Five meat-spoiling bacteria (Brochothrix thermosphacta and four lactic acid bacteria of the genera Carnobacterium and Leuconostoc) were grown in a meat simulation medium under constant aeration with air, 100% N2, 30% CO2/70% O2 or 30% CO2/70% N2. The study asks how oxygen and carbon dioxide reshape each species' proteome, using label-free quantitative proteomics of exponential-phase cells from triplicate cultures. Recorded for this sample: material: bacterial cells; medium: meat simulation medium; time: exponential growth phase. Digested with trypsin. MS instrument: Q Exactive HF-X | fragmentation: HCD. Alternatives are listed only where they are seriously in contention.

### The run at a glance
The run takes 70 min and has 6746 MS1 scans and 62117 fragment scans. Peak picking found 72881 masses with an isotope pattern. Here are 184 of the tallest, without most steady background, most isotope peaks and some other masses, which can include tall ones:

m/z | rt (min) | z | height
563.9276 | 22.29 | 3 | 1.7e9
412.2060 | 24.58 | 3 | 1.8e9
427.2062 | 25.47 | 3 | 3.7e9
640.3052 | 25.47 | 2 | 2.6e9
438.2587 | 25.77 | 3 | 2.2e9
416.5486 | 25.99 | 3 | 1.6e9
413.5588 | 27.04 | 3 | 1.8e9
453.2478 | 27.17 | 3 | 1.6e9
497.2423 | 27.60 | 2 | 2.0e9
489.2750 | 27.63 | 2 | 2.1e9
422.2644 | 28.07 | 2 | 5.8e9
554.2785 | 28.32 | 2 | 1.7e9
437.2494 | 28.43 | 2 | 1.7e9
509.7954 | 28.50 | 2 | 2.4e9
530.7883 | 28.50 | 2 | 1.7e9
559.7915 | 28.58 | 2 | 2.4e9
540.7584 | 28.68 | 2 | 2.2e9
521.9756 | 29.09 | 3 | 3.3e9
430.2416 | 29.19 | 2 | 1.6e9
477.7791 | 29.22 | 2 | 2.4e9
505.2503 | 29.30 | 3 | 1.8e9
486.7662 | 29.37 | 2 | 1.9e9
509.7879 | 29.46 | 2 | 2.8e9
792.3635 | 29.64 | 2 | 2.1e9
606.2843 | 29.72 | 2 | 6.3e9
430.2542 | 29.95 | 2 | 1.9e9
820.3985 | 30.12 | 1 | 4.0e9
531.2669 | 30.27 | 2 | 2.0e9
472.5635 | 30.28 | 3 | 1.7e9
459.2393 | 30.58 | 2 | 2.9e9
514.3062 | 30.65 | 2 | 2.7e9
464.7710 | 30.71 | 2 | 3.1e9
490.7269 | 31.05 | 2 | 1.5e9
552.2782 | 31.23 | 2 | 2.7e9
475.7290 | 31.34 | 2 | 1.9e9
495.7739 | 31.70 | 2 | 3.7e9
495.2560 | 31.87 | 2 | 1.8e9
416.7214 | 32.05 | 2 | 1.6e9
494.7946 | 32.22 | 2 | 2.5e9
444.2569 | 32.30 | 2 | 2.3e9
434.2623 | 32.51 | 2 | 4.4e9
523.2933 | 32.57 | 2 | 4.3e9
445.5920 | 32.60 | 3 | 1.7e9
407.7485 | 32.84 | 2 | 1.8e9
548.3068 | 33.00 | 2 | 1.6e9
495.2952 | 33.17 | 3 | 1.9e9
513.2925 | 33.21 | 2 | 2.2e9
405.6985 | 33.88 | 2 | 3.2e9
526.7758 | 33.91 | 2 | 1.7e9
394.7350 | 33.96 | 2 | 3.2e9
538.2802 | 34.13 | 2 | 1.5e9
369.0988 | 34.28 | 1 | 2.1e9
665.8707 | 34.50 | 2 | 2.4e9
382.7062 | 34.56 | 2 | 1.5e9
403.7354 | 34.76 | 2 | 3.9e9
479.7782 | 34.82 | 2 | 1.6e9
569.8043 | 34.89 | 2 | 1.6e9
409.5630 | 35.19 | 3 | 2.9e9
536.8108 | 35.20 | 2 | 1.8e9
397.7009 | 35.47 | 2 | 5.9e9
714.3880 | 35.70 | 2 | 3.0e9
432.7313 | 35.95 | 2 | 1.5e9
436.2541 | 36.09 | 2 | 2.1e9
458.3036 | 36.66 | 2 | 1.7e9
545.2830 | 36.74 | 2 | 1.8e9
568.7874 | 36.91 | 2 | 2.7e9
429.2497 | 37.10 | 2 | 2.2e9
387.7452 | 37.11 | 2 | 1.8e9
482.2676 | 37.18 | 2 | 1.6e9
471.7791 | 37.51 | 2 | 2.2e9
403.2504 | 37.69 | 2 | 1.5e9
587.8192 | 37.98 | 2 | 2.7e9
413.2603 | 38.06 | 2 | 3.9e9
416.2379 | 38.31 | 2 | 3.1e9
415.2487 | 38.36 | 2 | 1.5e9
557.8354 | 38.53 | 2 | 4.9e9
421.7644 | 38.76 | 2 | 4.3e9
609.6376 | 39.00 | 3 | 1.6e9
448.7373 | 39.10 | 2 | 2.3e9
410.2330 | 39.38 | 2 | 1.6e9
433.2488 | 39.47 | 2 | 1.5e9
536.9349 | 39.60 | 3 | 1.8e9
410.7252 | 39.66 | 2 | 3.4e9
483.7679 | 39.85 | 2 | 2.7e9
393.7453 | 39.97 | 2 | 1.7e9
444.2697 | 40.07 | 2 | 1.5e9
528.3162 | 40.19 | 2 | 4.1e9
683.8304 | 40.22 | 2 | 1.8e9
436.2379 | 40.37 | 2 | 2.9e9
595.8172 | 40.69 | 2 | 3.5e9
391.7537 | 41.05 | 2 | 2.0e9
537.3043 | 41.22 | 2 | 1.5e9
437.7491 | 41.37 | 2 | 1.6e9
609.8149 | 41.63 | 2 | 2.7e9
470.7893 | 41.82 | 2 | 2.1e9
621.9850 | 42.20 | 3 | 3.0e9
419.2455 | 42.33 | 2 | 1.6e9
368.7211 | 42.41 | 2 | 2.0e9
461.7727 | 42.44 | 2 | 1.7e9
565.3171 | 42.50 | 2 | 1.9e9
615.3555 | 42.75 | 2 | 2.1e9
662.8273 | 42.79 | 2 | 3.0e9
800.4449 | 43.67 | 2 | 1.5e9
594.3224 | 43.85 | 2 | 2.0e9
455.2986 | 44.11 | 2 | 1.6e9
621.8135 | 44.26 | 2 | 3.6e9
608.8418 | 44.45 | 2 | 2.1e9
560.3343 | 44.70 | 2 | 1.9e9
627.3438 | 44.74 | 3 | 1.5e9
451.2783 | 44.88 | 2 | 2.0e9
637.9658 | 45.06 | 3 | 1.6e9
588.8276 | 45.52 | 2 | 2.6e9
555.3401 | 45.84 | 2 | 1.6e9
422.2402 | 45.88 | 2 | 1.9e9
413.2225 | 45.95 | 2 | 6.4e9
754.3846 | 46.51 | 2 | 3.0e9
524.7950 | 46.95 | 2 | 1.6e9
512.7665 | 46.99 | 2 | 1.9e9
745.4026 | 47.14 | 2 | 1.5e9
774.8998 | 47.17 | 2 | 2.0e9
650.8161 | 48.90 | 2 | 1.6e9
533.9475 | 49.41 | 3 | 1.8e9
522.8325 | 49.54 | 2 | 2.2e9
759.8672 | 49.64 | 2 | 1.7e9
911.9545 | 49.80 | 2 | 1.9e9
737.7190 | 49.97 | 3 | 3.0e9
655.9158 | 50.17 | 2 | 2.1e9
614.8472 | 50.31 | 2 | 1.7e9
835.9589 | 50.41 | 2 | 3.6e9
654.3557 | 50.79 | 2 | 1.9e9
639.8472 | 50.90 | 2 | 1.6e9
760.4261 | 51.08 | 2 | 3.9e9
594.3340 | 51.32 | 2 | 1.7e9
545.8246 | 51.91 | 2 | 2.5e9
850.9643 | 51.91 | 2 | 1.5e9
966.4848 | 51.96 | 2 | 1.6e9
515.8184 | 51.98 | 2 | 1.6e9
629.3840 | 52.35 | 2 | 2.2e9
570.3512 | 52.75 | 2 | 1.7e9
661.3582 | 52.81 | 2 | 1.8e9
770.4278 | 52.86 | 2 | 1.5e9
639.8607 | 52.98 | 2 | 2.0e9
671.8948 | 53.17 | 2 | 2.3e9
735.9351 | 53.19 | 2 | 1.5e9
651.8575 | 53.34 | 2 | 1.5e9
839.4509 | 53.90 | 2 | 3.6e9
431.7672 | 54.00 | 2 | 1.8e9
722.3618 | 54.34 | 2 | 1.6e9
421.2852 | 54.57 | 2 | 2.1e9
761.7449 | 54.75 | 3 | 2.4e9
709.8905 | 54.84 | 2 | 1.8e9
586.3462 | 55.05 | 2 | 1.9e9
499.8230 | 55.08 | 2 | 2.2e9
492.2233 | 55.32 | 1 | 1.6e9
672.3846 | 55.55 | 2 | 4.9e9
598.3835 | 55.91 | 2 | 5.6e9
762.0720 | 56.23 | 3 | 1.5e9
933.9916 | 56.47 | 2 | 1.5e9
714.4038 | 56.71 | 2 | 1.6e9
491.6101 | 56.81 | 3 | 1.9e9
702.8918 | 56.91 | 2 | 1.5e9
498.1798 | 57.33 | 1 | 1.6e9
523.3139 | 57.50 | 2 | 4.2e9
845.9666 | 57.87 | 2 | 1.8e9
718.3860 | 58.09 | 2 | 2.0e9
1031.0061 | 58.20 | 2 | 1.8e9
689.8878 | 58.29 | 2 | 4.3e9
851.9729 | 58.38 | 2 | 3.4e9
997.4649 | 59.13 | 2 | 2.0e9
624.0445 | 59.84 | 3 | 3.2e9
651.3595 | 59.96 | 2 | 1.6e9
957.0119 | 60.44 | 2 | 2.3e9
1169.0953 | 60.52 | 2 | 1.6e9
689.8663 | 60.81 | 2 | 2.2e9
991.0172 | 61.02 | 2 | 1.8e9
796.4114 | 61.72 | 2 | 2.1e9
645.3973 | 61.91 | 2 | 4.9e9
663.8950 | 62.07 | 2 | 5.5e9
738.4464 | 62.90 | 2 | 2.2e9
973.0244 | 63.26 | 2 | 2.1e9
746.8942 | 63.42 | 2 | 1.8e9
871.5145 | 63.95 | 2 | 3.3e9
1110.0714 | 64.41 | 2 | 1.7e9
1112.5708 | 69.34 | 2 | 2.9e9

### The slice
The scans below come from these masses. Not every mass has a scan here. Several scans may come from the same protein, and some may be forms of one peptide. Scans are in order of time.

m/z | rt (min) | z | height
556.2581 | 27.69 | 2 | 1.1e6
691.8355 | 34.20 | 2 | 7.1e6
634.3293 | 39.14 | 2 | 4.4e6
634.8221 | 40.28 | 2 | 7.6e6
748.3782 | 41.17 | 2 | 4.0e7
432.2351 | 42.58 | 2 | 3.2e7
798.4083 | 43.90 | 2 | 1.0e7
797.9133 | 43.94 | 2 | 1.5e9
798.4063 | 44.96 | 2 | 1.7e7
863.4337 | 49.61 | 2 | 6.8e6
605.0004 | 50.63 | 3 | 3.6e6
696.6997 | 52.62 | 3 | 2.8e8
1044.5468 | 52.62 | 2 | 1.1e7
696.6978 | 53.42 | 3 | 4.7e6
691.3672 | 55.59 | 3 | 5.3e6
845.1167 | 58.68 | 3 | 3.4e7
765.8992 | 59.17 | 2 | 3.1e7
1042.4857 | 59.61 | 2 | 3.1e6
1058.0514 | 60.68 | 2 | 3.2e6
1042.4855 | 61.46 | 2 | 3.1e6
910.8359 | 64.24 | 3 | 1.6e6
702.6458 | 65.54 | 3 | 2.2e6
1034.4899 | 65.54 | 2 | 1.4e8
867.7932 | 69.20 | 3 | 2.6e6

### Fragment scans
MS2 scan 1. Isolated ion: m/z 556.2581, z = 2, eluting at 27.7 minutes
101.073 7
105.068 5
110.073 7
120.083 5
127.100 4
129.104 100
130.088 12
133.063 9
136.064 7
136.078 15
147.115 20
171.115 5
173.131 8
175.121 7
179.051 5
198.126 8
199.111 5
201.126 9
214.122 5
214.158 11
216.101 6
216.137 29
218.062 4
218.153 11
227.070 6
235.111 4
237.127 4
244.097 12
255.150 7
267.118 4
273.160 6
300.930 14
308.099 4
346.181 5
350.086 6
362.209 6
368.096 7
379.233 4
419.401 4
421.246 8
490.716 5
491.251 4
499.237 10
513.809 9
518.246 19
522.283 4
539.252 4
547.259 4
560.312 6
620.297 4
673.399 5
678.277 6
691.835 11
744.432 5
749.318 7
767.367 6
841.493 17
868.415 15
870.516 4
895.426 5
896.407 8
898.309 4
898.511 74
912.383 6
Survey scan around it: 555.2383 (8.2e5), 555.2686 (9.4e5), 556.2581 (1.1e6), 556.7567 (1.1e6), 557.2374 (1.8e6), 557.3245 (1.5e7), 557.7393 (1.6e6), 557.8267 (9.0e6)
Peak labels:
101.07: immonium Q
120.08: immonium F
129.10: y1-18
130.09: y1-17
147.12: y1
216.10: a2
227.07: b2-17
237.13: y4-18^2+
244.10: b2
491.25: y4
620.30: y5
767.37: y6
868.42: y7
Putative peptide: DQTFENETK
Reliability: fairly high
Competing matches: none in contention
Protein: Thioredoxin (trxA, A0A2R8A1R7)

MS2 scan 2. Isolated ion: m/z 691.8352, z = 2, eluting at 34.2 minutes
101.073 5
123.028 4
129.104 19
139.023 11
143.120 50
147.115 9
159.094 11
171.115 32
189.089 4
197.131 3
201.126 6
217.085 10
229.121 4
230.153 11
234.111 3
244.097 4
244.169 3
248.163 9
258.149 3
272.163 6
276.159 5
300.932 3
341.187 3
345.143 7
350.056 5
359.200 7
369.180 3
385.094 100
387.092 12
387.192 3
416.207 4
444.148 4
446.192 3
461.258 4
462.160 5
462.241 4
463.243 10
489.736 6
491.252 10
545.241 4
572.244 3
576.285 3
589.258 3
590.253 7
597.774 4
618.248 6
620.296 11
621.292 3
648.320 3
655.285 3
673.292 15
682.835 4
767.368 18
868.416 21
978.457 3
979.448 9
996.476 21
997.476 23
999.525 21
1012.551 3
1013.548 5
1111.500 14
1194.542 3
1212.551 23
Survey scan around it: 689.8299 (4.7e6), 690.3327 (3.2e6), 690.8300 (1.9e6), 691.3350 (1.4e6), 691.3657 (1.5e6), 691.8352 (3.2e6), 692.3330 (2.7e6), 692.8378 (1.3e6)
Relative to scan 1, the neutral mass is about 271.15 Da heavier. Shared peaks include scan 1's y1, y4, y5, y6 and y7.
Peak labels:
101.07: immonium Q
129.10: y1-18
143.12: a2
147.12: y1
171.12: b2
189.09: int TD-28
201.13: int VT
217.09: int TD
230.15: y2-18
244.10: int DQ
244.17: a3
248.16: y2
272.16: b3
345.14: int TDQ
359.20: y3-18
369.18: b4-18
387.19: b4
446.19: int TDQT
489.74: y8-18^2+
491.25: y4
597.77: y10-18^2+
620.30: y5
682.84: p-18^2+
767.37: y6
868.42: y7
978.46: y8-18
979.45: y8-17
996.48: y8
997.48: y8 isotope
1111.50: y9
1194.54: y10-18
1212.55: y10
Putative peptide: AVTDQTFENETK
Reliability: high
Competing matches: none in contention
Protein: Thioredoxin (trxA, A0A2R8A1R7)

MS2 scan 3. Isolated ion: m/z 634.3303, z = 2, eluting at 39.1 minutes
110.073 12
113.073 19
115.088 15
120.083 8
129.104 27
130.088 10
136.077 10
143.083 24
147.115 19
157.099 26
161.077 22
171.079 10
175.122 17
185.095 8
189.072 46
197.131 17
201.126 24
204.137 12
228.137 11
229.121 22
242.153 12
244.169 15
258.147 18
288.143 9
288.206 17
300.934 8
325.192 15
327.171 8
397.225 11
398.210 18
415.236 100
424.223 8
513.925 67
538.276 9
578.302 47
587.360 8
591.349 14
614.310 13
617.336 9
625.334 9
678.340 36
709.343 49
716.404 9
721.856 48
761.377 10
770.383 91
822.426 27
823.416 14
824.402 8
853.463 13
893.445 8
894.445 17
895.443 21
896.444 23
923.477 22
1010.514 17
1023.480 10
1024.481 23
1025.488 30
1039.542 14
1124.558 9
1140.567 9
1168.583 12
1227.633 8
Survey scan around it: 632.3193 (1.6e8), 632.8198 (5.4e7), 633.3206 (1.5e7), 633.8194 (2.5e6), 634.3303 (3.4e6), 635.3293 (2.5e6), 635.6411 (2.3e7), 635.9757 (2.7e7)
Peak labels:
129.10: a2
130.09: y1-17
136.08: immonium Y
147.12: y1
157.10: b2
204.14: y2
258.15: b3
327.17: b4-18
397.23: y4-18
398.21: y4-17
415.24: y4
578.30: y5
709.34: y6
822.43: y7
923.48: y8
1010.51: y9
1168.58: y11
Putative peptide: VGTSTLMYPNGK
Reliability: high
Competing matches: none in contention
Protein: Glutamate 5-kinase (proB, A0AAW8RA44)

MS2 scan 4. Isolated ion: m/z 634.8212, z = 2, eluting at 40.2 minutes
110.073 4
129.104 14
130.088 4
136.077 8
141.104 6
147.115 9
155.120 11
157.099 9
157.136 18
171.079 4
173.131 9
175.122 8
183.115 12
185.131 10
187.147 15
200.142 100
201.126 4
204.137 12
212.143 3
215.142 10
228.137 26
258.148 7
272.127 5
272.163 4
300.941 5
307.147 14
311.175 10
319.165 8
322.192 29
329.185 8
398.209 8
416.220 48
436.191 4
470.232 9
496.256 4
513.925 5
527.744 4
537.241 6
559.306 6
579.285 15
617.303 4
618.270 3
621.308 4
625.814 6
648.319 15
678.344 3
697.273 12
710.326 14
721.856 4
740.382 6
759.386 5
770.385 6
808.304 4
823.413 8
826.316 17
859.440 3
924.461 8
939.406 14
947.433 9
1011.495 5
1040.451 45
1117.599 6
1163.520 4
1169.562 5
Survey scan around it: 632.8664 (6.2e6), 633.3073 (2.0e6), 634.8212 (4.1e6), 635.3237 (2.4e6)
Against scan 3, the neutral mass is about 0.98 Da heavier. Shared peaks include that scan's b2, b3, y1 and y2. Moved by the same mass: scan 3's y4 to 416.22, y5 to 579.29, y6 to 710.33, y7 to 823.41, y8 to 924.46.
Peak labels:
129.10: a2
130.09: y1-17
136.08: immonium Y
147.12: y1
157.10: b2
204.14: y2
258.15: b3
319.17: y3
398.21: y4-18
416.22: y4
579.29: y5
625.81: p-18^2+
710.33: y6
823.41: y7
924.46: y8
1011.50: y9
1169.56: y11
Putative peptide: VGTSTLMYPN(deam)GK
Reliability: high
Competing matches: none in contention
Protein: Glutamate 5-kinase (proB, A0AAW8RA44)

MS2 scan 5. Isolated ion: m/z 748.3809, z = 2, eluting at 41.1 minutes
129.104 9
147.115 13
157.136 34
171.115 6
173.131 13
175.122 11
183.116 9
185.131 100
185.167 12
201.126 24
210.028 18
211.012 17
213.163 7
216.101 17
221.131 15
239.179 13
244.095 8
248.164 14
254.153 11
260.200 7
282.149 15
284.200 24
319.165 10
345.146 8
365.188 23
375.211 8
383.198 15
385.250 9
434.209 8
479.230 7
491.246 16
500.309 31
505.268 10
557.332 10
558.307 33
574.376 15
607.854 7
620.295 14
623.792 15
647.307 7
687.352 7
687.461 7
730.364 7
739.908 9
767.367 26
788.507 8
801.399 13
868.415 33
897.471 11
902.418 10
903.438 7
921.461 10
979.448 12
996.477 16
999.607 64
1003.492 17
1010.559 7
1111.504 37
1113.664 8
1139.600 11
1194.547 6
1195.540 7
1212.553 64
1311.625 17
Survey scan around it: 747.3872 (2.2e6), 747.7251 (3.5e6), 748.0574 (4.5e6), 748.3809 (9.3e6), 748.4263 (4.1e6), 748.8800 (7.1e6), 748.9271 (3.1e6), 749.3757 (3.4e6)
Against scan 2, the neutral mass is about 113.09 Da heavier. The peaks in common include scan 2's y1, y2, y5, y6, y7, y8, y9 and y10. Moved by the same mass: that scan's b2 to 284.20 (b3 here), b3 to 385.25 (b4 here).
Peak labels:
129.10: y1-18
147.12: y1
157.14: a2
171.12: int AV
173.13: int VT-28
183.12: int VT-18
185.13: b2
201.13: int VT
216.10: int DQ-28
244.10: int DQ
248.16: y2
284.20: b3
345.15: int TDQ
385.25: b4
620.30: y5
647.31: y11-18^2+
767.37: y6
868.42: y7
979.45: y8-17
996.48: y8
1111.50: y9
1194.55: y10-18
1195.54: y10-18 isotope
1212.55: y10
1311.63: y11
Putative peptide: LAVTDQTFENETK
Reliability: high
Competing matches: none in contention
Protein: Thioredoxin (trxA, A0A2R8A1R7)

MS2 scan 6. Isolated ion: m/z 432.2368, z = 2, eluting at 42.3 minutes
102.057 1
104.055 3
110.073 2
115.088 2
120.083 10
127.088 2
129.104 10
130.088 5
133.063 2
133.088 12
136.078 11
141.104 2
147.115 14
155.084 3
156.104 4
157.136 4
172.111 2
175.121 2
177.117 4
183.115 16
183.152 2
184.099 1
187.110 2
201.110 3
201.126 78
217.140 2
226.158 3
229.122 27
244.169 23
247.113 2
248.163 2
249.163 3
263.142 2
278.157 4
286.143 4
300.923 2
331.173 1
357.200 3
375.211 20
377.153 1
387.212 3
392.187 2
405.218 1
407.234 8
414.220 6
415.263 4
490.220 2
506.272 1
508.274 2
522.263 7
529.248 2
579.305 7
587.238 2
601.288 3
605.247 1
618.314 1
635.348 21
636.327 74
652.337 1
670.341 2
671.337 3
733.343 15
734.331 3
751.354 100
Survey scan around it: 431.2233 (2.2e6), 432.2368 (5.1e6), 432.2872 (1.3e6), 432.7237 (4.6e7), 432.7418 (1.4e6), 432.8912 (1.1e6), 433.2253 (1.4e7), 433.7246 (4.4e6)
Peak labels:
129.10: y1-18
130.09: y1-17
136.08: immonium Y
147.12: y1
201.13: a2
226.16: y2-18
229.12: b2
244.17: y2
392.19: int IDY
407.23: y3
522.26: y4
635.35: y5
Putative peptide: DIIDYPK
Reliability: fairly high
Competing matches: none in contention
Protein: Glutamate 5-kinase (proB, A0AAW8RA44)
Probable second peptide in the scan: IDGFGPMK (2+, m/z 432.73): y2 278.16, b3 286.14, y3 375.21, y5 579.31, y6 636.33, y7 751.35

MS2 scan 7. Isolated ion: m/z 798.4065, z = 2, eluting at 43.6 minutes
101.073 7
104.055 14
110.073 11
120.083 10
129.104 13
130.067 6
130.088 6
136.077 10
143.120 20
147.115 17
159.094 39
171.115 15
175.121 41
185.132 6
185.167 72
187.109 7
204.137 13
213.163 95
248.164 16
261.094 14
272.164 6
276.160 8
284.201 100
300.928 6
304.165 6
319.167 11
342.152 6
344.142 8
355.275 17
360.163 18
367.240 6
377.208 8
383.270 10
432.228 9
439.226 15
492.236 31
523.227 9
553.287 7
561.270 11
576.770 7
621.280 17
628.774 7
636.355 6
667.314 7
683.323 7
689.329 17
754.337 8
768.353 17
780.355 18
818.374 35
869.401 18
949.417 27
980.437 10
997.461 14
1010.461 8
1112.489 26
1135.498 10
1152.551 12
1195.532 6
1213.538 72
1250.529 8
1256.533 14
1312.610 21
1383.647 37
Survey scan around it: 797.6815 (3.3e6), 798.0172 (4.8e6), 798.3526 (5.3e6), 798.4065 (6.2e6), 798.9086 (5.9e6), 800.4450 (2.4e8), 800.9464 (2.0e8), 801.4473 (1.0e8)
Compared with scan 5, this peptide measures about 100.05 Da heavier. Shared peaks include that scan's y1 and y2. Shifted by that mass: that scan's y10 to 1312.61 (y11 here).
Peak labels:
101.07: immonium Q
120.08: immonium F
129.10: y1-18
130.09: y1-17
143.12: int AV-28
147.12: y1
171.12: int AV
185.13: int LA
185.17: a2
213.16: b2
248.16: y2
272.16: int AVT
284.20: b3
355.28: a4
377.21: y3
383.27: b4
492.24: y4
621.28: y5
683.32: y12-18^2+
768.35: y6
869.40: y7
980.44: y8-17
997.46: y8
1112.49: y9
1195.53: y10-18
1213.54: y10
1312.61: y11
1383.65: y12
Putative peptide: VLAVTDQTFEN(deam)ETK
Reliability: high
Competing matches: none in contention
Protein: Thioredoxin (trxA, A0A2R8A1R7)

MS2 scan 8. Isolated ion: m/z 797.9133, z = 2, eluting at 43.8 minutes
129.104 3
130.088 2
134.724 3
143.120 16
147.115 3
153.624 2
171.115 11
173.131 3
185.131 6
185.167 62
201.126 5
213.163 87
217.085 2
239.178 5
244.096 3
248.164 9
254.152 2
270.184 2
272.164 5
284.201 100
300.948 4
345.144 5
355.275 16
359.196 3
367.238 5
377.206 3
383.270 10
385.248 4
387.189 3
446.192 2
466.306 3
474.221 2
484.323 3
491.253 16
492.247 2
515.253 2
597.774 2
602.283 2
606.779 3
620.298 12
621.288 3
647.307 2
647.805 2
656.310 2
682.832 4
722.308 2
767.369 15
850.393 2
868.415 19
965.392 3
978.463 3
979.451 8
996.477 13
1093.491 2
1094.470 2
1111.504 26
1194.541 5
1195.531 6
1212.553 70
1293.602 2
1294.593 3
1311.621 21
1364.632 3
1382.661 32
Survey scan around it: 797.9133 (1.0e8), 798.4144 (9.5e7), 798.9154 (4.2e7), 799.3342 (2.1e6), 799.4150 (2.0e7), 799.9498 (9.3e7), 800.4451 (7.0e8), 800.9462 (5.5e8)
Against scan 7, this peptide measures about 0.99 Da lighter. Shared peaks include scan 7's b2, b3, b4, y1, y2 and y3. Moved by the same mass: that scan's y4 to 491.25, y5 to 620.30, y6 to 767.37, y7 to 868.42, y8 to 996.48.
Peak labels:
129.10: y1-18
130.09: y1-17
143.12: int AV-28
147.12: y1
171.12: int AV
173.13: int VT-28
185.13: int LA
185.17: a2
201.13: int VT
213.16: b2
217.09: int TD
244.10: int DQ
248.16: y2
254.15: int AVT-18
272.16: int AVT
284.20: b3
345.14: int TDQ
355.28: a4
359.20: y3-18
377.21: y3
383.27: b4
385.25: int LAVT
446.19: int TDQT
466.31: b5-18
474.22: y4-17
484.32: b5
491.25: y4
597.77: y10-18^2+
602.28: y5-18
606.78: y10^2+
620.30: y5
647.31: y11-18^2+
647.81: y11-17^2+
656.31: y11^2+
682.83: y12-18^2+
767.37: y6
868.42: y7
978.46: y8-18
979.45: y8-17
996.48: y8
1093.49: y9-18
1094.47: y9-17
1111.50: y9
1194.54: y10-18
1195.53: y10-17
1212.55: y10
1293.60: y11-18
1294.59: y11-17
1311.62: y11
1382.66: y12
Putative peptide: VLAVTDQTFENETK
Reliability: high
Competing matches: none in contention
Protein: Thioredoxin (trxA, A0A2R8A1R7)

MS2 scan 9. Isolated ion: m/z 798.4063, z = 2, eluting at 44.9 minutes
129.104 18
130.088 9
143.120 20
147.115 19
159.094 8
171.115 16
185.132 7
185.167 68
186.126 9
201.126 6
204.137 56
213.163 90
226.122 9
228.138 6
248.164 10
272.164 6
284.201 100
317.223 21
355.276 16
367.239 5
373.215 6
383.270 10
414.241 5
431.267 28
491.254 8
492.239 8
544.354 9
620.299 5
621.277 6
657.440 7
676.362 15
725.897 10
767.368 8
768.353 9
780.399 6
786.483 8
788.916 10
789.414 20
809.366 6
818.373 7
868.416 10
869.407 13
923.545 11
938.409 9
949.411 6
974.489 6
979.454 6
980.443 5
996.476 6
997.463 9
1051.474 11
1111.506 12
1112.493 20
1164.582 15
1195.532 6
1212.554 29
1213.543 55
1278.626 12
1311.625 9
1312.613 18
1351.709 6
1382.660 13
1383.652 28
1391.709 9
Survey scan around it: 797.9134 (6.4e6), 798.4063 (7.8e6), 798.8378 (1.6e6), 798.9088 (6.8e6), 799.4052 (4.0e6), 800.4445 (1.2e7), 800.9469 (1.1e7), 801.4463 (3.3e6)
The same precursor as scan 7. Shared peaks include that scan's y5, y6, y7, y8, y9, y10, y11 and y12.
Peak labels:
129.10: y1-18
130.09: y1-17
143.12: int AV-28
147.12: y1
171.12: int AV
185.13: int LA
185.17: a2
201.13: int VT
213.16: b2
248.16: y2
272.16: int AVT
284.20: b3
355.28: a4
383.27: b4
492.24: y4
621.28: y5
768.35: y6
869.41: y7
979.45: y8-18
980.44: y8-17
997.46: y8
1112.49: y9
1195.53: y10-18
1213.54: y10
1312.61: y11
1383.65: y12
Putative peptide: VLAVTDQTFEN(deam)ETK
Reliability: fairly high
Competing matches: VLAVTDQ(deam)TFENETK - very low
Protein: Thioredoxin (trxA, A0A2R8A1R7)

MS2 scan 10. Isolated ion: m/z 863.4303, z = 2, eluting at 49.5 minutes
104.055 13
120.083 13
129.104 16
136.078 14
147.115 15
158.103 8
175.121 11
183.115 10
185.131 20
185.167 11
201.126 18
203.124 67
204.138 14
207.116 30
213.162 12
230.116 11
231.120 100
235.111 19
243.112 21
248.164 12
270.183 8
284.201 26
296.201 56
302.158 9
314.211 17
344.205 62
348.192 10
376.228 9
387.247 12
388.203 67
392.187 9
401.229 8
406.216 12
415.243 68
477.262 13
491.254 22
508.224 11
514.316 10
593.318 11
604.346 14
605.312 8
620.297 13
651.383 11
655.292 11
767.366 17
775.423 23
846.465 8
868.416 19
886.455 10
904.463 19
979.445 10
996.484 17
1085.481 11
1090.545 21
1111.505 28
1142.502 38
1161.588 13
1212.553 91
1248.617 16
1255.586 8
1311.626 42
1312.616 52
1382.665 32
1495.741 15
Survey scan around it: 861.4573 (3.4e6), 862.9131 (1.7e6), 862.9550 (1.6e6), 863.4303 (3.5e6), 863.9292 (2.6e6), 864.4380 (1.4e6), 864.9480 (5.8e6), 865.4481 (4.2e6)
Against scan 8, the neutral mass is about 131.03 Da heavier. The peaks in common include that scan's y5, y6, y7, y8, y9, y10, y11 and y12. Moved by the same mass: that scan's b2 to 344.21 (b3 here), b3 to 415.24 (b4 here), b4 to 514.32 (b5 here).
Peak labels:
104.06: immonium M
120.08: immonium F
129.10: y1-18
147.12: y1
185.13: int LA
185.17: int VL-28
203.12: a2
213.16: int VL
230.12: int QT
231.12: b2
248.16: y2
284.20: int VLA
344.21: b3
387.25: a4
415.24: b4
491.25: y4
514.32: b5
620.30: y5
767.37: y6
868.42: y7
979.45: y8-17
996.48: y8
1111.51: y9
1212.55: y10
1311.63: y11
1382.67: y12
1495.74: y13
Putative peptide: MVLAVTDQTFENETK
Reliability: high
Competing matches: none in contention
Protein: Thioredoxin (trxA, A0A2R8A1R7)
Probable second peptide in the scan: VTLVGLGSTNQFC(cam)SNK (2+, m/z 862.95): b2 201.13, b3 314.21, y3 348.19, y4 508.22, y5 655.29, y9 1085.48, y10 1142.50, y11 1255.59, y12 1312.62

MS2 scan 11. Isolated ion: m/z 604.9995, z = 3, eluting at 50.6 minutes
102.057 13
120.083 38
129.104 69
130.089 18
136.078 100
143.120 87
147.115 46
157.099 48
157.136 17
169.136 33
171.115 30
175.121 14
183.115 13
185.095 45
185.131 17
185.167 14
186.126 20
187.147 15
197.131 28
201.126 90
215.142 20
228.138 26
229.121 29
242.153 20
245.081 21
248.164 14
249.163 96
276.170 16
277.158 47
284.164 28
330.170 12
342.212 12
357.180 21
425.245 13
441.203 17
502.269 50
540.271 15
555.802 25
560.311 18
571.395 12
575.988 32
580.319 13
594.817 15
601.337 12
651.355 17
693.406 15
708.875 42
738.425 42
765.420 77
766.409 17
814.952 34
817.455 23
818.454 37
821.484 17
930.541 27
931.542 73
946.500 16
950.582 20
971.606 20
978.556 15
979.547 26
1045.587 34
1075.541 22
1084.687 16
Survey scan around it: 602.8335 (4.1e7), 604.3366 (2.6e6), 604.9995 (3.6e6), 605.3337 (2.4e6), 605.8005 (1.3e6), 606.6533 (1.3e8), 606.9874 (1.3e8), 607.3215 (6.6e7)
Peak labels:
102.06: immonium E
129.10: y1-18
130.09: y1-17
147.12: y1
157.10: a2
185.10: b2
284.16: b3
357.18: int EQV
425.25: int PVLD
560.31: y5
575.99: y15^3+
594.82: y10^2+
651.36: y11^2+
708.88: y12^2+
765.42: y13^2+
814.95: y14^2+
817.46: y7
946.50: y8
1075.54: y9
Putative peptide: SPVLDLLEEEKGEQVK
Reliability: high
Competing matches: none in contention
Protein: Thioredoxin (trxA, A0A2R8A1R7)

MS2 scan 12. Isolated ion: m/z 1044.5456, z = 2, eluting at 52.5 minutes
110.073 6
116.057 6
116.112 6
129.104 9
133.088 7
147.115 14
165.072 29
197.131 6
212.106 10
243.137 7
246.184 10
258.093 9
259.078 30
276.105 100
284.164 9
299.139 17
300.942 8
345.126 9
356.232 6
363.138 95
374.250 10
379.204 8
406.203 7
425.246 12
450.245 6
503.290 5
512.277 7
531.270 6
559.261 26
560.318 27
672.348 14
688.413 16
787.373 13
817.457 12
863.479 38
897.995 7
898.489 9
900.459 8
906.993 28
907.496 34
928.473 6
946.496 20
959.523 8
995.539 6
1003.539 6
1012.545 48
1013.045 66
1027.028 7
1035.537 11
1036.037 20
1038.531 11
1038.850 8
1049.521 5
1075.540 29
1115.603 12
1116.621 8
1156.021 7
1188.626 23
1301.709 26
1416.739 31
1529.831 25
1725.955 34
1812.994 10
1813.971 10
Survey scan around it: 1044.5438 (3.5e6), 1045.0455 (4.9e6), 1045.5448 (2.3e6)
Against scan 11, the neutral mass is about 275.10 Da heavier. Recurring here: that scan's y1, y7, y8 and y9. Moved by the same mass: that scan's b3 to 559.26 (b5 here).
Peak labels:
129.10: y1-18
147.12: y1
197.13: int PV
212.11: b2-64
243.14: int LE
246.18: y2
258.09: b2-18
259.08: b2-17
276.11: b2
284.16: int SPV
299.14: b3-64
345.13: b3-18
356.23: y3-18
363.14: b3
425.25: int PVLD
503.29: y4
531.27: a5
559.26: b5
672.35: b6
688.41: y6
787.37: b7
817.46: y7
863.48: y15^2+
898.00: y16-18^2+
898.49: y16-17^2+
900.46: b8
906.99: y16^2+
907.50: y16^2+ isotope
946.50: y8
995.54: b9-18
1012.55: p-64^2+
1013.05: p-64^2+ isotope
1035.54: p-18^2+
1036.04: p-17^2+
1075.54: y9
1188.63: y10
1301.71: y11
1416.74: y12
1529.83: y13
1725.96: y15
1812.99: y16
Putative peptide: M(ox)QSPVLDLLEEEKGEQVK
Reliability: high
Competing matches: none in contention
Protein: Thioredoxin (trxA, A0A2R8A1R7)

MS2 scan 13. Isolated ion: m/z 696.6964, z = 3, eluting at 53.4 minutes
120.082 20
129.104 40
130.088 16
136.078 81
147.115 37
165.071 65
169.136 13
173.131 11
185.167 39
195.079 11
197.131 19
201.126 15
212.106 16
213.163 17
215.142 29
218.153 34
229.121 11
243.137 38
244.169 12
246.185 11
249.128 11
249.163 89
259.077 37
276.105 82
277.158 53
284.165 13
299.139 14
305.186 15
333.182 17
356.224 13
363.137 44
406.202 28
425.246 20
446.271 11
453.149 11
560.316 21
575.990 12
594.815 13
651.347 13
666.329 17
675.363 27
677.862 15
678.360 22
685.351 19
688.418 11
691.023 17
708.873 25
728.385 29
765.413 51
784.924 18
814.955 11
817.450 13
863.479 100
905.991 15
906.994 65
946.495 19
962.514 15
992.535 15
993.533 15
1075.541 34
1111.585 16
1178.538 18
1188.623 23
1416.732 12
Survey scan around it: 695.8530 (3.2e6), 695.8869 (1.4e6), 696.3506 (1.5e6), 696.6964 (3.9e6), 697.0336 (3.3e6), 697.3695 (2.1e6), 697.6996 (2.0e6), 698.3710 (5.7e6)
The same neutral mass as scan 12, in a different charge state. Recurring here: that scan's y2, y7, y8, y9, y10, y12, y15^2+ and y16^2+.
Peak labels:
129.10: y1-18
130.09: y1-17
147.12: y1
169.14: int PV-28
185.17: int VL-28
197.13: int PV
201.13: int LD-28
212.11: b2-64
213.16: int VL
215.14: int LE-28
229.12: int LD
243.14: int LE
246.19: y2
259.08: b2-17
276.11: b2
284.17: int SPV
299.14: b3-64
356.22: int LLE
363.14: b3
425.25: int PVLD
560.32: y5
575.99: y15^3+
594.82: y10^2+
675.36: p-64^3+
691.02: p-17^3+
708.87: y12^2+
765.41: y13^2+
814.96: y14^2+
817.45: y7
863.48: y15^2+
906.99: y16^2+
946.50: y8
962.51: y17-17^2+
1075.54: y9
1188.62: y10
1416.73: y12
Putative peptide: M(ox)QSPVLDLLEEEKGEQVK
Reliability: high
Competing matches: none in contention
Protein: Thioredoxin (trxA, A0A2R8A1R7)

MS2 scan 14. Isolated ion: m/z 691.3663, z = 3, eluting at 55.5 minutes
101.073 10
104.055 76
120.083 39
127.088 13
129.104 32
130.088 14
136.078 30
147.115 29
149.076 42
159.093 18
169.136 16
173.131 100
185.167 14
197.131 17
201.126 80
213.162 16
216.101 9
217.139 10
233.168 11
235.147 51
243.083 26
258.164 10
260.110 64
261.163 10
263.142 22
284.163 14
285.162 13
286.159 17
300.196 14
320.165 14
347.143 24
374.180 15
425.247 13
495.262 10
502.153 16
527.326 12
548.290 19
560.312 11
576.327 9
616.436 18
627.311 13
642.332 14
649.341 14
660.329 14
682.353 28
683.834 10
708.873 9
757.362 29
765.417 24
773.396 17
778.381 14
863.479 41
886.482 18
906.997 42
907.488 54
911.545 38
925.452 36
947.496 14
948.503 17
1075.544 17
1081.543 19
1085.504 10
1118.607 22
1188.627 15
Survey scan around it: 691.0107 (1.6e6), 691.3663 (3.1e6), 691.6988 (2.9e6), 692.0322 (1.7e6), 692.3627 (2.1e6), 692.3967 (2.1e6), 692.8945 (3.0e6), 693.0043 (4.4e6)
Against scan 13, the neutral mass is about 15.99 Da lighter. Shared peaks include that scan's y1, y5, y9, y10, y12^2+, y13^2+, y15^2+ and y16^2+. Shifted by that mass: that scan's b2 to 260.11, b3 to 347.14.
Peak labels:
101.07: immonium Q
104.06: immonium M
129.10: y1-18
130.09: y1-17
147.12: y1
243.08: b2-17
260.11: b2
284.16: int SPV
347.14: b3
425.25: int PVLD
560.31: y5
708.87: y12^2+
765.42: y13^2+
863.48: y15^2+
907.00: y16^2+
1075.54: y9
1188.63: y10
Putative peptide: MQSPVLDLLEEEKGEQVK
Reliability: fairly high
Competing matches: none in contention
Protein: Thioredoxin (trxA, A0A2R8A1R7)

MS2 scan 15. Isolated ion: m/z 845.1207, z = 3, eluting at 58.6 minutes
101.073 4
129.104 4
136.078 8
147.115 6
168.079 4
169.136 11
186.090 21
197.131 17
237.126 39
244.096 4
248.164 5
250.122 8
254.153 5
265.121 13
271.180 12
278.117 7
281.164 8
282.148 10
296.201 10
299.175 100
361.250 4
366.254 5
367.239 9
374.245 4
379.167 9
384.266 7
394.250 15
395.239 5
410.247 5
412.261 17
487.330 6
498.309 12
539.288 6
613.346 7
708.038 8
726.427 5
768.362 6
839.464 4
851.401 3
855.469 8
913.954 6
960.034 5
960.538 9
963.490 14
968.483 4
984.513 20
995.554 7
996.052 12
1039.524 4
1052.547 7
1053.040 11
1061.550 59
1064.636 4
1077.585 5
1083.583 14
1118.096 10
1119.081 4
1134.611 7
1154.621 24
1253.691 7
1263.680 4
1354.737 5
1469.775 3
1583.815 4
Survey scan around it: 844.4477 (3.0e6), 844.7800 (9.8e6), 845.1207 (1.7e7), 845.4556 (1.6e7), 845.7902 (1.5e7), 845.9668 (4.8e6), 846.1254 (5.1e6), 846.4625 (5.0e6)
Peak labels:
101.07: a1
129.10: y1-18
147.12: y1
168.08: b2-18
169.14: int PV-28
186.09: b2
197.13: int PV
244.10: int NE
248.16: y2
271.18: a3
281.16: b3-18
282.15: b3-17
296.20: int PVV
299.18: b3
361.25: y3
384.27: a4
394.25: b4-18
395.24: b4-17
410.25: int PVVN
412.26: b4
498.31: y4
539.29: int PVVNE
726.43: y6
855.47: y7
913.95: y16^2+
963.49: y17^2+
984.51: y8
1052.55: y19-18^2+
1053.04: y19-17^2+
1061.55: y19^2+
1083.58: y9
1118.10: y20^2+
1154.62: y10
1253.69: y11
1354.74: y12
1469.78: y13
1583.82: y14
Putative peptide: QGIIPVVNENDTVAVEELDHLTK
Reliability: high
Competing matches: none in contention
Protein: Glutamate 5-kinase (proB, A0AAW8RA44)

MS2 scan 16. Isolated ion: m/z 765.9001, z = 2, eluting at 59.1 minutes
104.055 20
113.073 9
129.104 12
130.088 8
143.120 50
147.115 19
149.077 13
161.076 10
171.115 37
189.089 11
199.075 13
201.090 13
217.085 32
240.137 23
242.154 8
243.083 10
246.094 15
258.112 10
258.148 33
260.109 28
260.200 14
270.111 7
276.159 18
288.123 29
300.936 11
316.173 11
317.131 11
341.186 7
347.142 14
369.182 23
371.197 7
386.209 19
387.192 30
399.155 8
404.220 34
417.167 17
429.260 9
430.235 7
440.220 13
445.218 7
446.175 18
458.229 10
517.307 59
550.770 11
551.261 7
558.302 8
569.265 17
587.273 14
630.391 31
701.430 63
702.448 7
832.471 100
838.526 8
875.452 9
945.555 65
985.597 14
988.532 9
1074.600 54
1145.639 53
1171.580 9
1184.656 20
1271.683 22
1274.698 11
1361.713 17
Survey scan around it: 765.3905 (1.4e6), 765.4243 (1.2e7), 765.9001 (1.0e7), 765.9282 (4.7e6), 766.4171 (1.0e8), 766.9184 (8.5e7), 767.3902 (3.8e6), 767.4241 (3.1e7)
Relative to scan 14, this peptide measures about 541.29 Da lighter. Recurring here: that scan's b2, b3 and y1.
Peak labels:
104.06: immonium M
129.10: y1-18
130.09: y1-17
147.12: y1
243.08: b2-17
258.15: y2-18
260.11: b2
276.16: y2
347.14: b3
387.19: y3-18
875.45: y7
988.53: y8
1184.66: y10
1271.68: y11
Putative peptide: MQSPVLDLLEEEK
Reliability: high
Competing matches: none in contention
Protein: Thioredoxin (trxA, A0A2R8A1R7)
Probable second peptide in the scan: GLSEAEIMAIIQEK (2+, m/z 766.42): b2 171.12, y3 404.22, b5 458.23, y4 517.31, b6 587.27, y5 630.39, y6 701.43, y7 832.47, y8 945.56, y9 1074.60, y10 1145.64, y12 1361.71

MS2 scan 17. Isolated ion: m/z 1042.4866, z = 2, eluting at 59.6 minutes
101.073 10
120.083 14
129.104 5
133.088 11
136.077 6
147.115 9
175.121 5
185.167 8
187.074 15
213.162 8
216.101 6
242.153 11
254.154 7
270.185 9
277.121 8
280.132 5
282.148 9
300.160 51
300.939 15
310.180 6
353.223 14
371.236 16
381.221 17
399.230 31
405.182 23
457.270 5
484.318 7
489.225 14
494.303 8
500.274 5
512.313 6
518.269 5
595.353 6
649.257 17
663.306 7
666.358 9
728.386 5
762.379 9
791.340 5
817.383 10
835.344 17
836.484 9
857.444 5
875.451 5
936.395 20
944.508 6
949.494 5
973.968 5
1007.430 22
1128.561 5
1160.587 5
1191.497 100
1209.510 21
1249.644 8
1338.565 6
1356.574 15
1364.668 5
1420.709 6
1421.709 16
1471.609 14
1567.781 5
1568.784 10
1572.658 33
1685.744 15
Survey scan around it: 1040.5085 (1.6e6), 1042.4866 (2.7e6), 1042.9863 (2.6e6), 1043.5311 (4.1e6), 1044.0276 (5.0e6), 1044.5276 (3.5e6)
Peak labels:
120.08: immonium F
175.12: y1
185.17: int LV-28
187.07: b2
213.16: int LV
270.19: int GLV
282.15: b3-18
300.16: b3
371.24: a4
381.22: b4-18
399.23: b4
484.32: a5
489.23: y4
494.30: b5-18
512.31: b5
595.35: b6-18
649.26: y5
728.39: b7
835.34: y6
857.44: b8-18
936.40: y7
1007.43: y8
1191.50: y9-18
1209.51: y9
1338.57: y10-18
1356.57: y10
1471.61: y11
1572.66: y12
1685.74: y13
Putative peptide: EGLVITDFW(ox)ATWC(cam)GPC(cam)R
Reliability: fairly high
Competing matches: none in contention
Protein: Thioredoxin (trxA, A0A2R8A1R7)

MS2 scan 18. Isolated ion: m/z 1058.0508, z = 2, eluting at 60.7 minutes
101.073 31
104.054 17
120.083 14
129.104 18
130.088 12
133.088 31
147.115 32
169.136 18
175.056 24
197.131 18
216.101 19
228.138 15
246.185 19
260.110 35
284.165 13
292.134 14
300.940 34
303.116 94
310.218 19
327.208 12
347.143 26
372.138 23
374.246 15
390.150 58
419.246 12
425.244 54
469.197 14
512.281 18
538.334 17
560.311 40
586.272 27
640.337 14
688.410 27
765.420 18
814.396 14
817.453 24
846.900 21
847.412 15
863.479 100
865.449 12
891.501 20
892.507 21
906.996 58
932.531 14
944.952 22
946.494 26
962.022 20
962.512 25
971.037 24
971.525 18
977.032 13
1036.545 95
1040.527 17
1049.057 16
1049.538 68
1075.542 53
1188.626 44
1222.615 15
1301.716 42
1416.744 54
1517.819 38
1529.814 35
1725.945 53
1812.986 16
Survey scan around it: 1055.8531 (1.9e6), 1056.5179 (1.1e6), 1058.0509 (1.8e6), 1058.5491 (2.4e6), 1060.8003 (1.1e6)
Relative to scan 14, this peptide measures about 43.01 Da heavier. Shared peaks include scan 14's y1, y5, y9, y10, y13^2+, y15^2+ and y16^2+. Shifted by that mass: that scan's b2 to 303.12, b3 to 390.15.
Peak labels:
101.07: immonium Q
104.05: immonium M
129.10: y1-18
130.09: y1-17
147.12: y1
169.14: int PV-28
175.06: b1
197.13: int PV
216.10: int QS
228.14: int QV
246.19: y2
284.17: int SPV
303.12: b2
310.22: int PVL
372.14: b3-18
374.25: y3
390.15: b3
425.24: int PVLD
469.20: b4-18
538.33: int PVLDL
560.31: y5
586.27: b5
688.41: y6
765.42: y13^2+
814.40: b7
817.45: y7
863.48: y15^2+
907.00: y16^2+
946.49: y8
962.02: y17-18^2+
962.51: y17-17^2+
971.04: y17^2+
1049.06: p-18^2+
1049.54: p-17^2+
1075.54: y9
1188.63: y10
1301.72: y11
1416.74: y12
1529.81: y13
1725.95: y15
1812.99: y16
Putative peptide: (carb)-MQSPVLDLLEEEKGEQVK
Reliability: fairly high
Competing matches: none in contention
Protein: Thioredoxin (trxA, A0A2R8A1R7)

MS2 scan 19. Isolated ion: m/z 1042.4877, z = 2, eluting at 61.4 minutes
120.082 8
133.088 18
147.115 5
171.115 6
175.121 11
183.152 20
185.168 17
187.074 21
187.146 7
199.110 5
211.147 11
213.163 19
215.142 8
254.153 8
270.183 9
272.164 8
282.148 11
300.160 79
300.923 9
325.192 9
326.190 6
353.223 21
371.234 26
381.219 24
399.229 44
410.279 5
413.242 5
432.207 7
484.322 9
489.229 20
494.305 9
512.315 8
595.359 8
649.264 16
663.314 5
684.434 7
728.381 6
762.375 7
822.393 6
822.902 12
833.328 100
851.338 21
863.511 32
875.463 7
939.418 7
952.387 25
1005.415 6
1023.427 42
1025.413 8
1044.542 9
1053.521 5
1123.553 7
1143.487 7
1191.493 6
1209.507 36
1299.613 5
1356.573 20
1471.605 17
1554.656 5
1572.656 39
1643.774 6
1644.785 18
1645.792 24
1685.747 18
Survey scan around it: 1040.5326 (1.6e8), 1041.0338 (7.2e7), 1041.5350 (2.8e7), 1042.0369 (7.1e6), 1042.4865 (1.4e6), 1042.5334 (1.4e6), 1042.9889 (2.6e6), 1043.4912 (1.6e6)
Same precursor as scan 17, but 2 min later. A modification may sit on another residue here, which would move the fragments between the two sites. Recurring here: scan 17's y1, y4, y5, y9, y10, y11, y12 and y13.
Peak labels:
120.08: immonium F
171.12: int GL
175.12: y1
185.17: int LV-28
187.07: b2
187.15: int IT-28
213.16: int LV
215.14: int IT
270.18: int GLV
272.16: a3
282.15: b3-18
300.16: b3
371.23: a4
381.22: b4-18
399.23: b4
432.21: y3
484.32: a5
489.23: y4
494.31: b5-18
512.32: b5
595.36: b6-18
649.26: y5
851.34: y6
875.46: b8
952.39: y7
1005.42: y8-18
1023.43: y8
1191.49: y9-18
1209.51: y9
1356.57: y10
1471.61: y11
1554.66: y12-18
1572.66: y12
1685.75: y13
Putative peptide: EGLVITDFWATW(ox)C(cam)GPC(cam)R
Reliability: fairly high
Competing matches: none in contention
Protein: Thioredoxin (trxA, A0A2R8A1R7)

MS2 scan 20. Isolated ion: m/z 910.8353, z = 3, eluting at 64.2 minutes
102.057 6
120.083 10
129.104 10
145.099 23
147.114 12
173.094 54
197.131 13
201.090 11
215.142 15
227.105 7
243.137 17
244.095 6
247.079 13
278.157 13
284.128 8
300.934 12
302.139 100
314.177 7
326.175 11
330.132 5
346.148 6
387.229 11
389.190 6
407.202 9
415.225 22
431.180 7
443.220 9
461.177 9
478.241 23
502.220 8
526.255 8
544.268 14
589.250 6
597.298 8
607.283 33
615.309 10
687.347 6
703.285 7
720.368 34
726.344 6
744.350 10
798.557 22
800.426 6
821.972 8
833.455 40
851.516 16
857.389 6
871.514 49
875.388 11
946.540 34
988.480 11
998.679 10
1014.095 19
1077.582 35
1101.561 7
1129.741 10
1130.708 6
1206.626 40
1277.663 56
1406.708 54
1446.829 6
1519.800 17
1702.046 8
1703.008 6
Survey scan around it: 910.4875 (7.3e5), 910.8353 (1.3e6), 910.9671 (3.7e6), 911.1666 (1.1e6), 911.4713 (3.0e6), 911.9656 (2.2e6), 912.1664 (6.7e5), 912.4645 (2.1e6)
Peak labels:
102.06: immonium E
120.08: immonium F
129.10: y1-18
147.11: y1
247.08: b2
346.15: b3
461.18: b4
703.29: b6
798.56: y7
851.52: y16^2+
998.68: y9
1014.10: y19^2+
Putative peptide: MDVDQNPEVPASFGIMSIPTLLVKK via the M+1 peak
Reliability: fairly high
Competing matches: none in contention
Protein: Thioredoxin (trxA, A0A2R8A1R7)

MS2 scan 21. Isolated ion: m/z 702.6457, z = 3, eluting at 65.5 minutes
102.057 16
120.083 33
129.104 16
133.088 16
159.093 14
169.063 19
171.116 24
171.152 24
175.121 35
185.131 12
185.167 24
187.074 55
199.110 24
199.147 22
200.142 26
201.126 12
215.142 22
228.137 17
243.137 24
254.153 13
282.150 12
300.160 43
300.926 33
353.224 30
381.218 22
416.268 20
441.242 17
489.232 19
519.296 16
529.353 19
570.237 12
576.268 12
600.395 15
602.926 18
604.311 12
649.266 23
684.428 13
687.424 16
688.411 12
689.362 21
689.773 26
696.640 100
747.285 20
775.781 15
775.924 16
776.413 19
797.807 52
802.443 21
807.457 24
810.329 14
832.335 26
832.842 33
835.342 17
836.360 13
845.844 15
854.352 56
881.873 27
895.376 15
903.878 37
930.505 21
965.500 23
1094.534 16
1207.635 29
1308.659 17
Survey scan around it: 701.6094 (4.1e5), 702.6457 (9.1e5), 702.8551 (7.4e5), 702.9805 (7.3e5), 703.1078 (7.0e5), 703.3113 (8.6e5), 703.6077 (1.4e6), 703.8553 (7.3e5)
Against scan 19, the neutral mass is about 21.95 Da heavier. Shared peaks include scan 19's b2, b3, y1, y4 and y5.
Peak labels:
102.06: a1
120.08: immonium F
159.09: immonium W
169.06: b2-18
175.12: y1
187.07: b2
282.15: b3-18
300.16: b3
381.22: b4-18
489.23: y4
602.93: y14^3+
649.27: y5
696.64: p-18^3+
747.29: y11^2+
797.81: y12^2+
835.34: y6
845.84: y13-17^2+
854.35: y13^2+
895.38: y14-17^2+
903.88: y14^2+
Putative peptide: EGLVITDFWATWC(cam)GPC(cam)R, carrying a calcium ion in place of two protons (+37.947 Da) at an undetermined site
Reliability: fairly high
Competing matches: none in contention
Protein: Thioredoxin (trxA, A0A2R8A1R7)

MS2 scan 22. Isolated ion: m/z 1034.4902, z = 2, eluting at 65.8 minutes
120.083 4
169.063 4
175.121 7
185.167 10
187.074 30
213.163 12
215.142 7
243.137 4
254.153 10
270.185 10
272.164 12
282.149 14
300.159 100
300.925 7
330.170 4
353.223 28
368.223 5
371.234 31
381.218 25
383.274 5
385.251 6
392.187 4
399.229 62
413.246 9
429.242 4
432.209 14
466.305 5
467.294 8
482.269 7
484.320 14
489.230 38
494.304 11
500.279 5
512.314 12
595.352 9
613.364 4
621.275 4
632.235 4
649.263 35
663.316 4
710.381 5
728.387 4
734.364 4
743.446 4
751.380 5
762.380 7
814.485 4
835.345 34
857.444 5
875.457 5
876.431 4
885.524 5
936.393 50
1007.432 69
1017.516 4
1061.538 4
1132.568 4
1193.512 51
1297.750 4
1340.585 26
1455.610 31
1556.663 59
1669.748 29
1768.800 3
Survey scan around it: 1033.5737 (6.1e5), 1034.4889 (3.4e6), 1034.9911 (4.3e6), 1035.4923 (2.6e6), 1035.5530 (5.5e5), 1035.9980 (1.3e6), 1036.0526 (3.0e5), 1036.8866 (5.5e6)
Against scan 17, this peptide measures about 15.99 Da lighter. Recurring here: scan 17's b5, b7, y1, y4, y5, y6, y7 and y8. Shifted by that mass: scan 17's y9 to 1193.51, y10 to 1340.59, y11 to 1455.61, y12 to 1556.66, y13 to 1669.75.
Peak labels:
120.08: immonium F
169.06: b2-18
175.12: y1
185.17: int LV-28
187.07: b2
213.16: int LV
215.14: int IT
270.19: int GLV
272.16: a3
282.15: b3-18
300.16: b3
330.17: int ITD
371.23: a4
381.22: b4-18
399.23: b4
429.24: int VITD
432.21: y3
484.32: a5
489.23: y4
494.30: b5-18
512.31: b5
595.35: b6-18
613.36: b6
632.24: y5-17
649.26: y5
710.38: b7-18
728.39: b7
835.35: y6
857.44: b8-18
875.46: b8
936.39: y7
1007.43: y8
1061.54: b9
1193.51: y9
1340.59: y10
1455.61: y11
1556.66: y12
1669.75: y13
Putative peptide: EGLVITDFWATWC(cam)GPC(cam)R
Reliability: high
Competing matches: none in contention
Protein: Thioredoxin (trxA, A0A2R8A1R7)

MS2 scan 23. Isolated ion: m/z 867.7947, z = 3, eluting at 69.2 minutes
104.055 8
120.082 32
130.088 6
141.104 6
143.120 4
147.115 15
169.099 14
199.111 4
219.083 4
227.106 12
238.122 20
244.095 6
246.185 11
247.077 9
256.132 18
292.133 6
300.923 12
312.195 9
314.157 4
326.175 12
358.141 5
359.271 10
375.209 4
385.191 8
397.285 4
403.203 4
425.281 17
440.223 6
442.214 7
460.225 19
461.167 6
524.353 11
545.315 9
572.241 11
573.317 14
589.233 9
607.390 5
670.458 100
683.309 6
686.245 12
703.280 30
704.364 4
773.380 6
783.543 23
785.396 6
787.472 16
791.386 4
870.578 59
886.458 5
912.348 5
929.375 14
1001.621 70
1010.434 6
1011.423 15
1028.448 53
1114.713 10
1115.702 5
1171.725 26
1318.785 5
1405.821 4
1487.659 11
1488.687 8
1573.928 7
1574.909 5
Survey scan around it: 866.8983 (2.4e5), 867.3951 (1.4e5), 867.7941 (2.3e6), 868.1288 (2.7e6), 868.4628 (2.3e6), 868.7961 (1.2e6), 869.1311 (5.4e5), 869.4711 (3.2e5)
Peak labels:
104.06: immonium M
120.08: immonium F
130.09: y1-17
141.10: int PA-28
147.12: y1
169.10: int PA
199.11: int PT
219.08: a2
227.11: int PE
238.12: int PAS-18
244.10: int DQ
246.19: y2
247.08: b2
256.13: int PAS
292.13: int SFG
312.20: int IPT
326.18: int PEV
358.14: int DQN
359.27: y3
403.20: int PASF
425.28: int IPTL
460.23: int PASFG
461.17: b4
524.35: int PTLLV
589.23: b5
670.46: y6
686.25: b6-17
703.28: b6
783.54: y7
787.47: y15^2+
870.58: y8
912.35: b8-17
929.38: b8
1001.62: y9
1010.43: b9-18
1011.42: b9-17
1028.45: b9
1114.71: y10
1171.73: y11
1318.79: y12
1405.82: y13
1487.66: b14
1573.93: y15
Putative peptide: MDVDQNPEVPASFGIMSIPTLLVK
Reliability: high
Competing matches: none in contention
Protein: Thioredoxin (trxA, A0A2R8A1R7)

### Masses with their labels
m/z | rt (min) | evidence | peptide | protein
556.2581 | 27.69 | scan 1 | DQTFENETK | trxA
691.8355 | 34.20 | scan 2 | AVTDQTFENETK | trxA
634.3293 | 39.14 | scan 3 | VGTSTLMYPNGK | proB
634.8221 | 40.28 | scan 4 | VGTSTLMYPN(deam)GK | proB
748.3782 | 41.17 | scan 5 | LAVTDQTFENETK | trxA
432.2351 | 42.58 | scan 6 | DIIDYPK | proB
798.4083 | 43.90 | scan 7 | VLAVTDQTFEN(deam)ETK | trxA
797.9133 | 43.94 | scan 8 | VLAVTDQTFENETK | trxA
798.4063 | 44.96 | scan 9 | VLAVTDQTFEN(deam)ETK (site uncertain) | trxA
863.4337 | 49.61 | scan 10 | MVLAVTDQTFENETK | trxA
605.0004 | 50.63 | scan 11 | SPVLDLLEEEKGEQVK | trxA
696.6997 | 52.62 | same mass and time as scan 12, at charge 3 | M(ox)QSPVLDLLEEEKGEQVK | trxA
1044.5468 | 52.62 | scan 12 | M(ox)QSPVLDLLEEEKGEQVK | trxA
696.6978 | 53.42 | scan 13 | M(ox)QSPVLDLLEEEKGEQVK | trxA
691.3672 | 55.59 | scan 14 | MQSPVLDLLEEEKGEQVK | trxA
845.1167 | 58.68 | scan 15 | QGIIPVVNENDTVAVEELDHLTK | proB
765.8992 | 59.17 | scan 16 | MQSPVLDLLEEEK | trxA
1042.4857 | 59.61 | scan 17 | EGLVITDFW(ox)ATWC(cam)GPC(cam)R | trxA
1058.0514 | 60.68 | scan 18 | (carb)-MQSPVLDLLEEEKGEQVK | trxA
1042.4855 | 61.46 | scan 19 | EGLVITDFWATW(ox)C(cam)GPC(cam)R | trxA
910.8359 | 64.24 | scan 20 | MDVDQNPEVPASFGIMSIPTLLVKK via the M+1 peak | trxA
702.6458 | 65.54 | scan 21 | EGLVITDFWATWC(cam)GPC(cam)R with a calcium ion in place of two protons (+37.947 Da) (unlocalised) | trxA
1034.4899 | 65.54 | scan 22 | EGLVITDFWATWC(cam)GPC(cam)R | trxA
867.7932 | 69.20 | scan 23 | MDVDQNPEVPASFGIMSIPTLLVK | trxA

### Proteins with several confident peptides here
- Scans 1, 2, 5, 7, 8, 9, 10, 11, 12, 13, 14, 16, 17, 18, 19, 20, 21, 22 and 23: 11 peptides of Thioredoxin (trxA, A0A2R8A1R7). These scans cover residues 1-50 and 54-78 of its 103 residues.
- Scans 3, 4, 6 and 15: 3 peptides of Glutamate 5-kinase (proB, A0AAW8RA44). These scans cover residues 19-30, 114-120 and 135-157 of its 274 residues.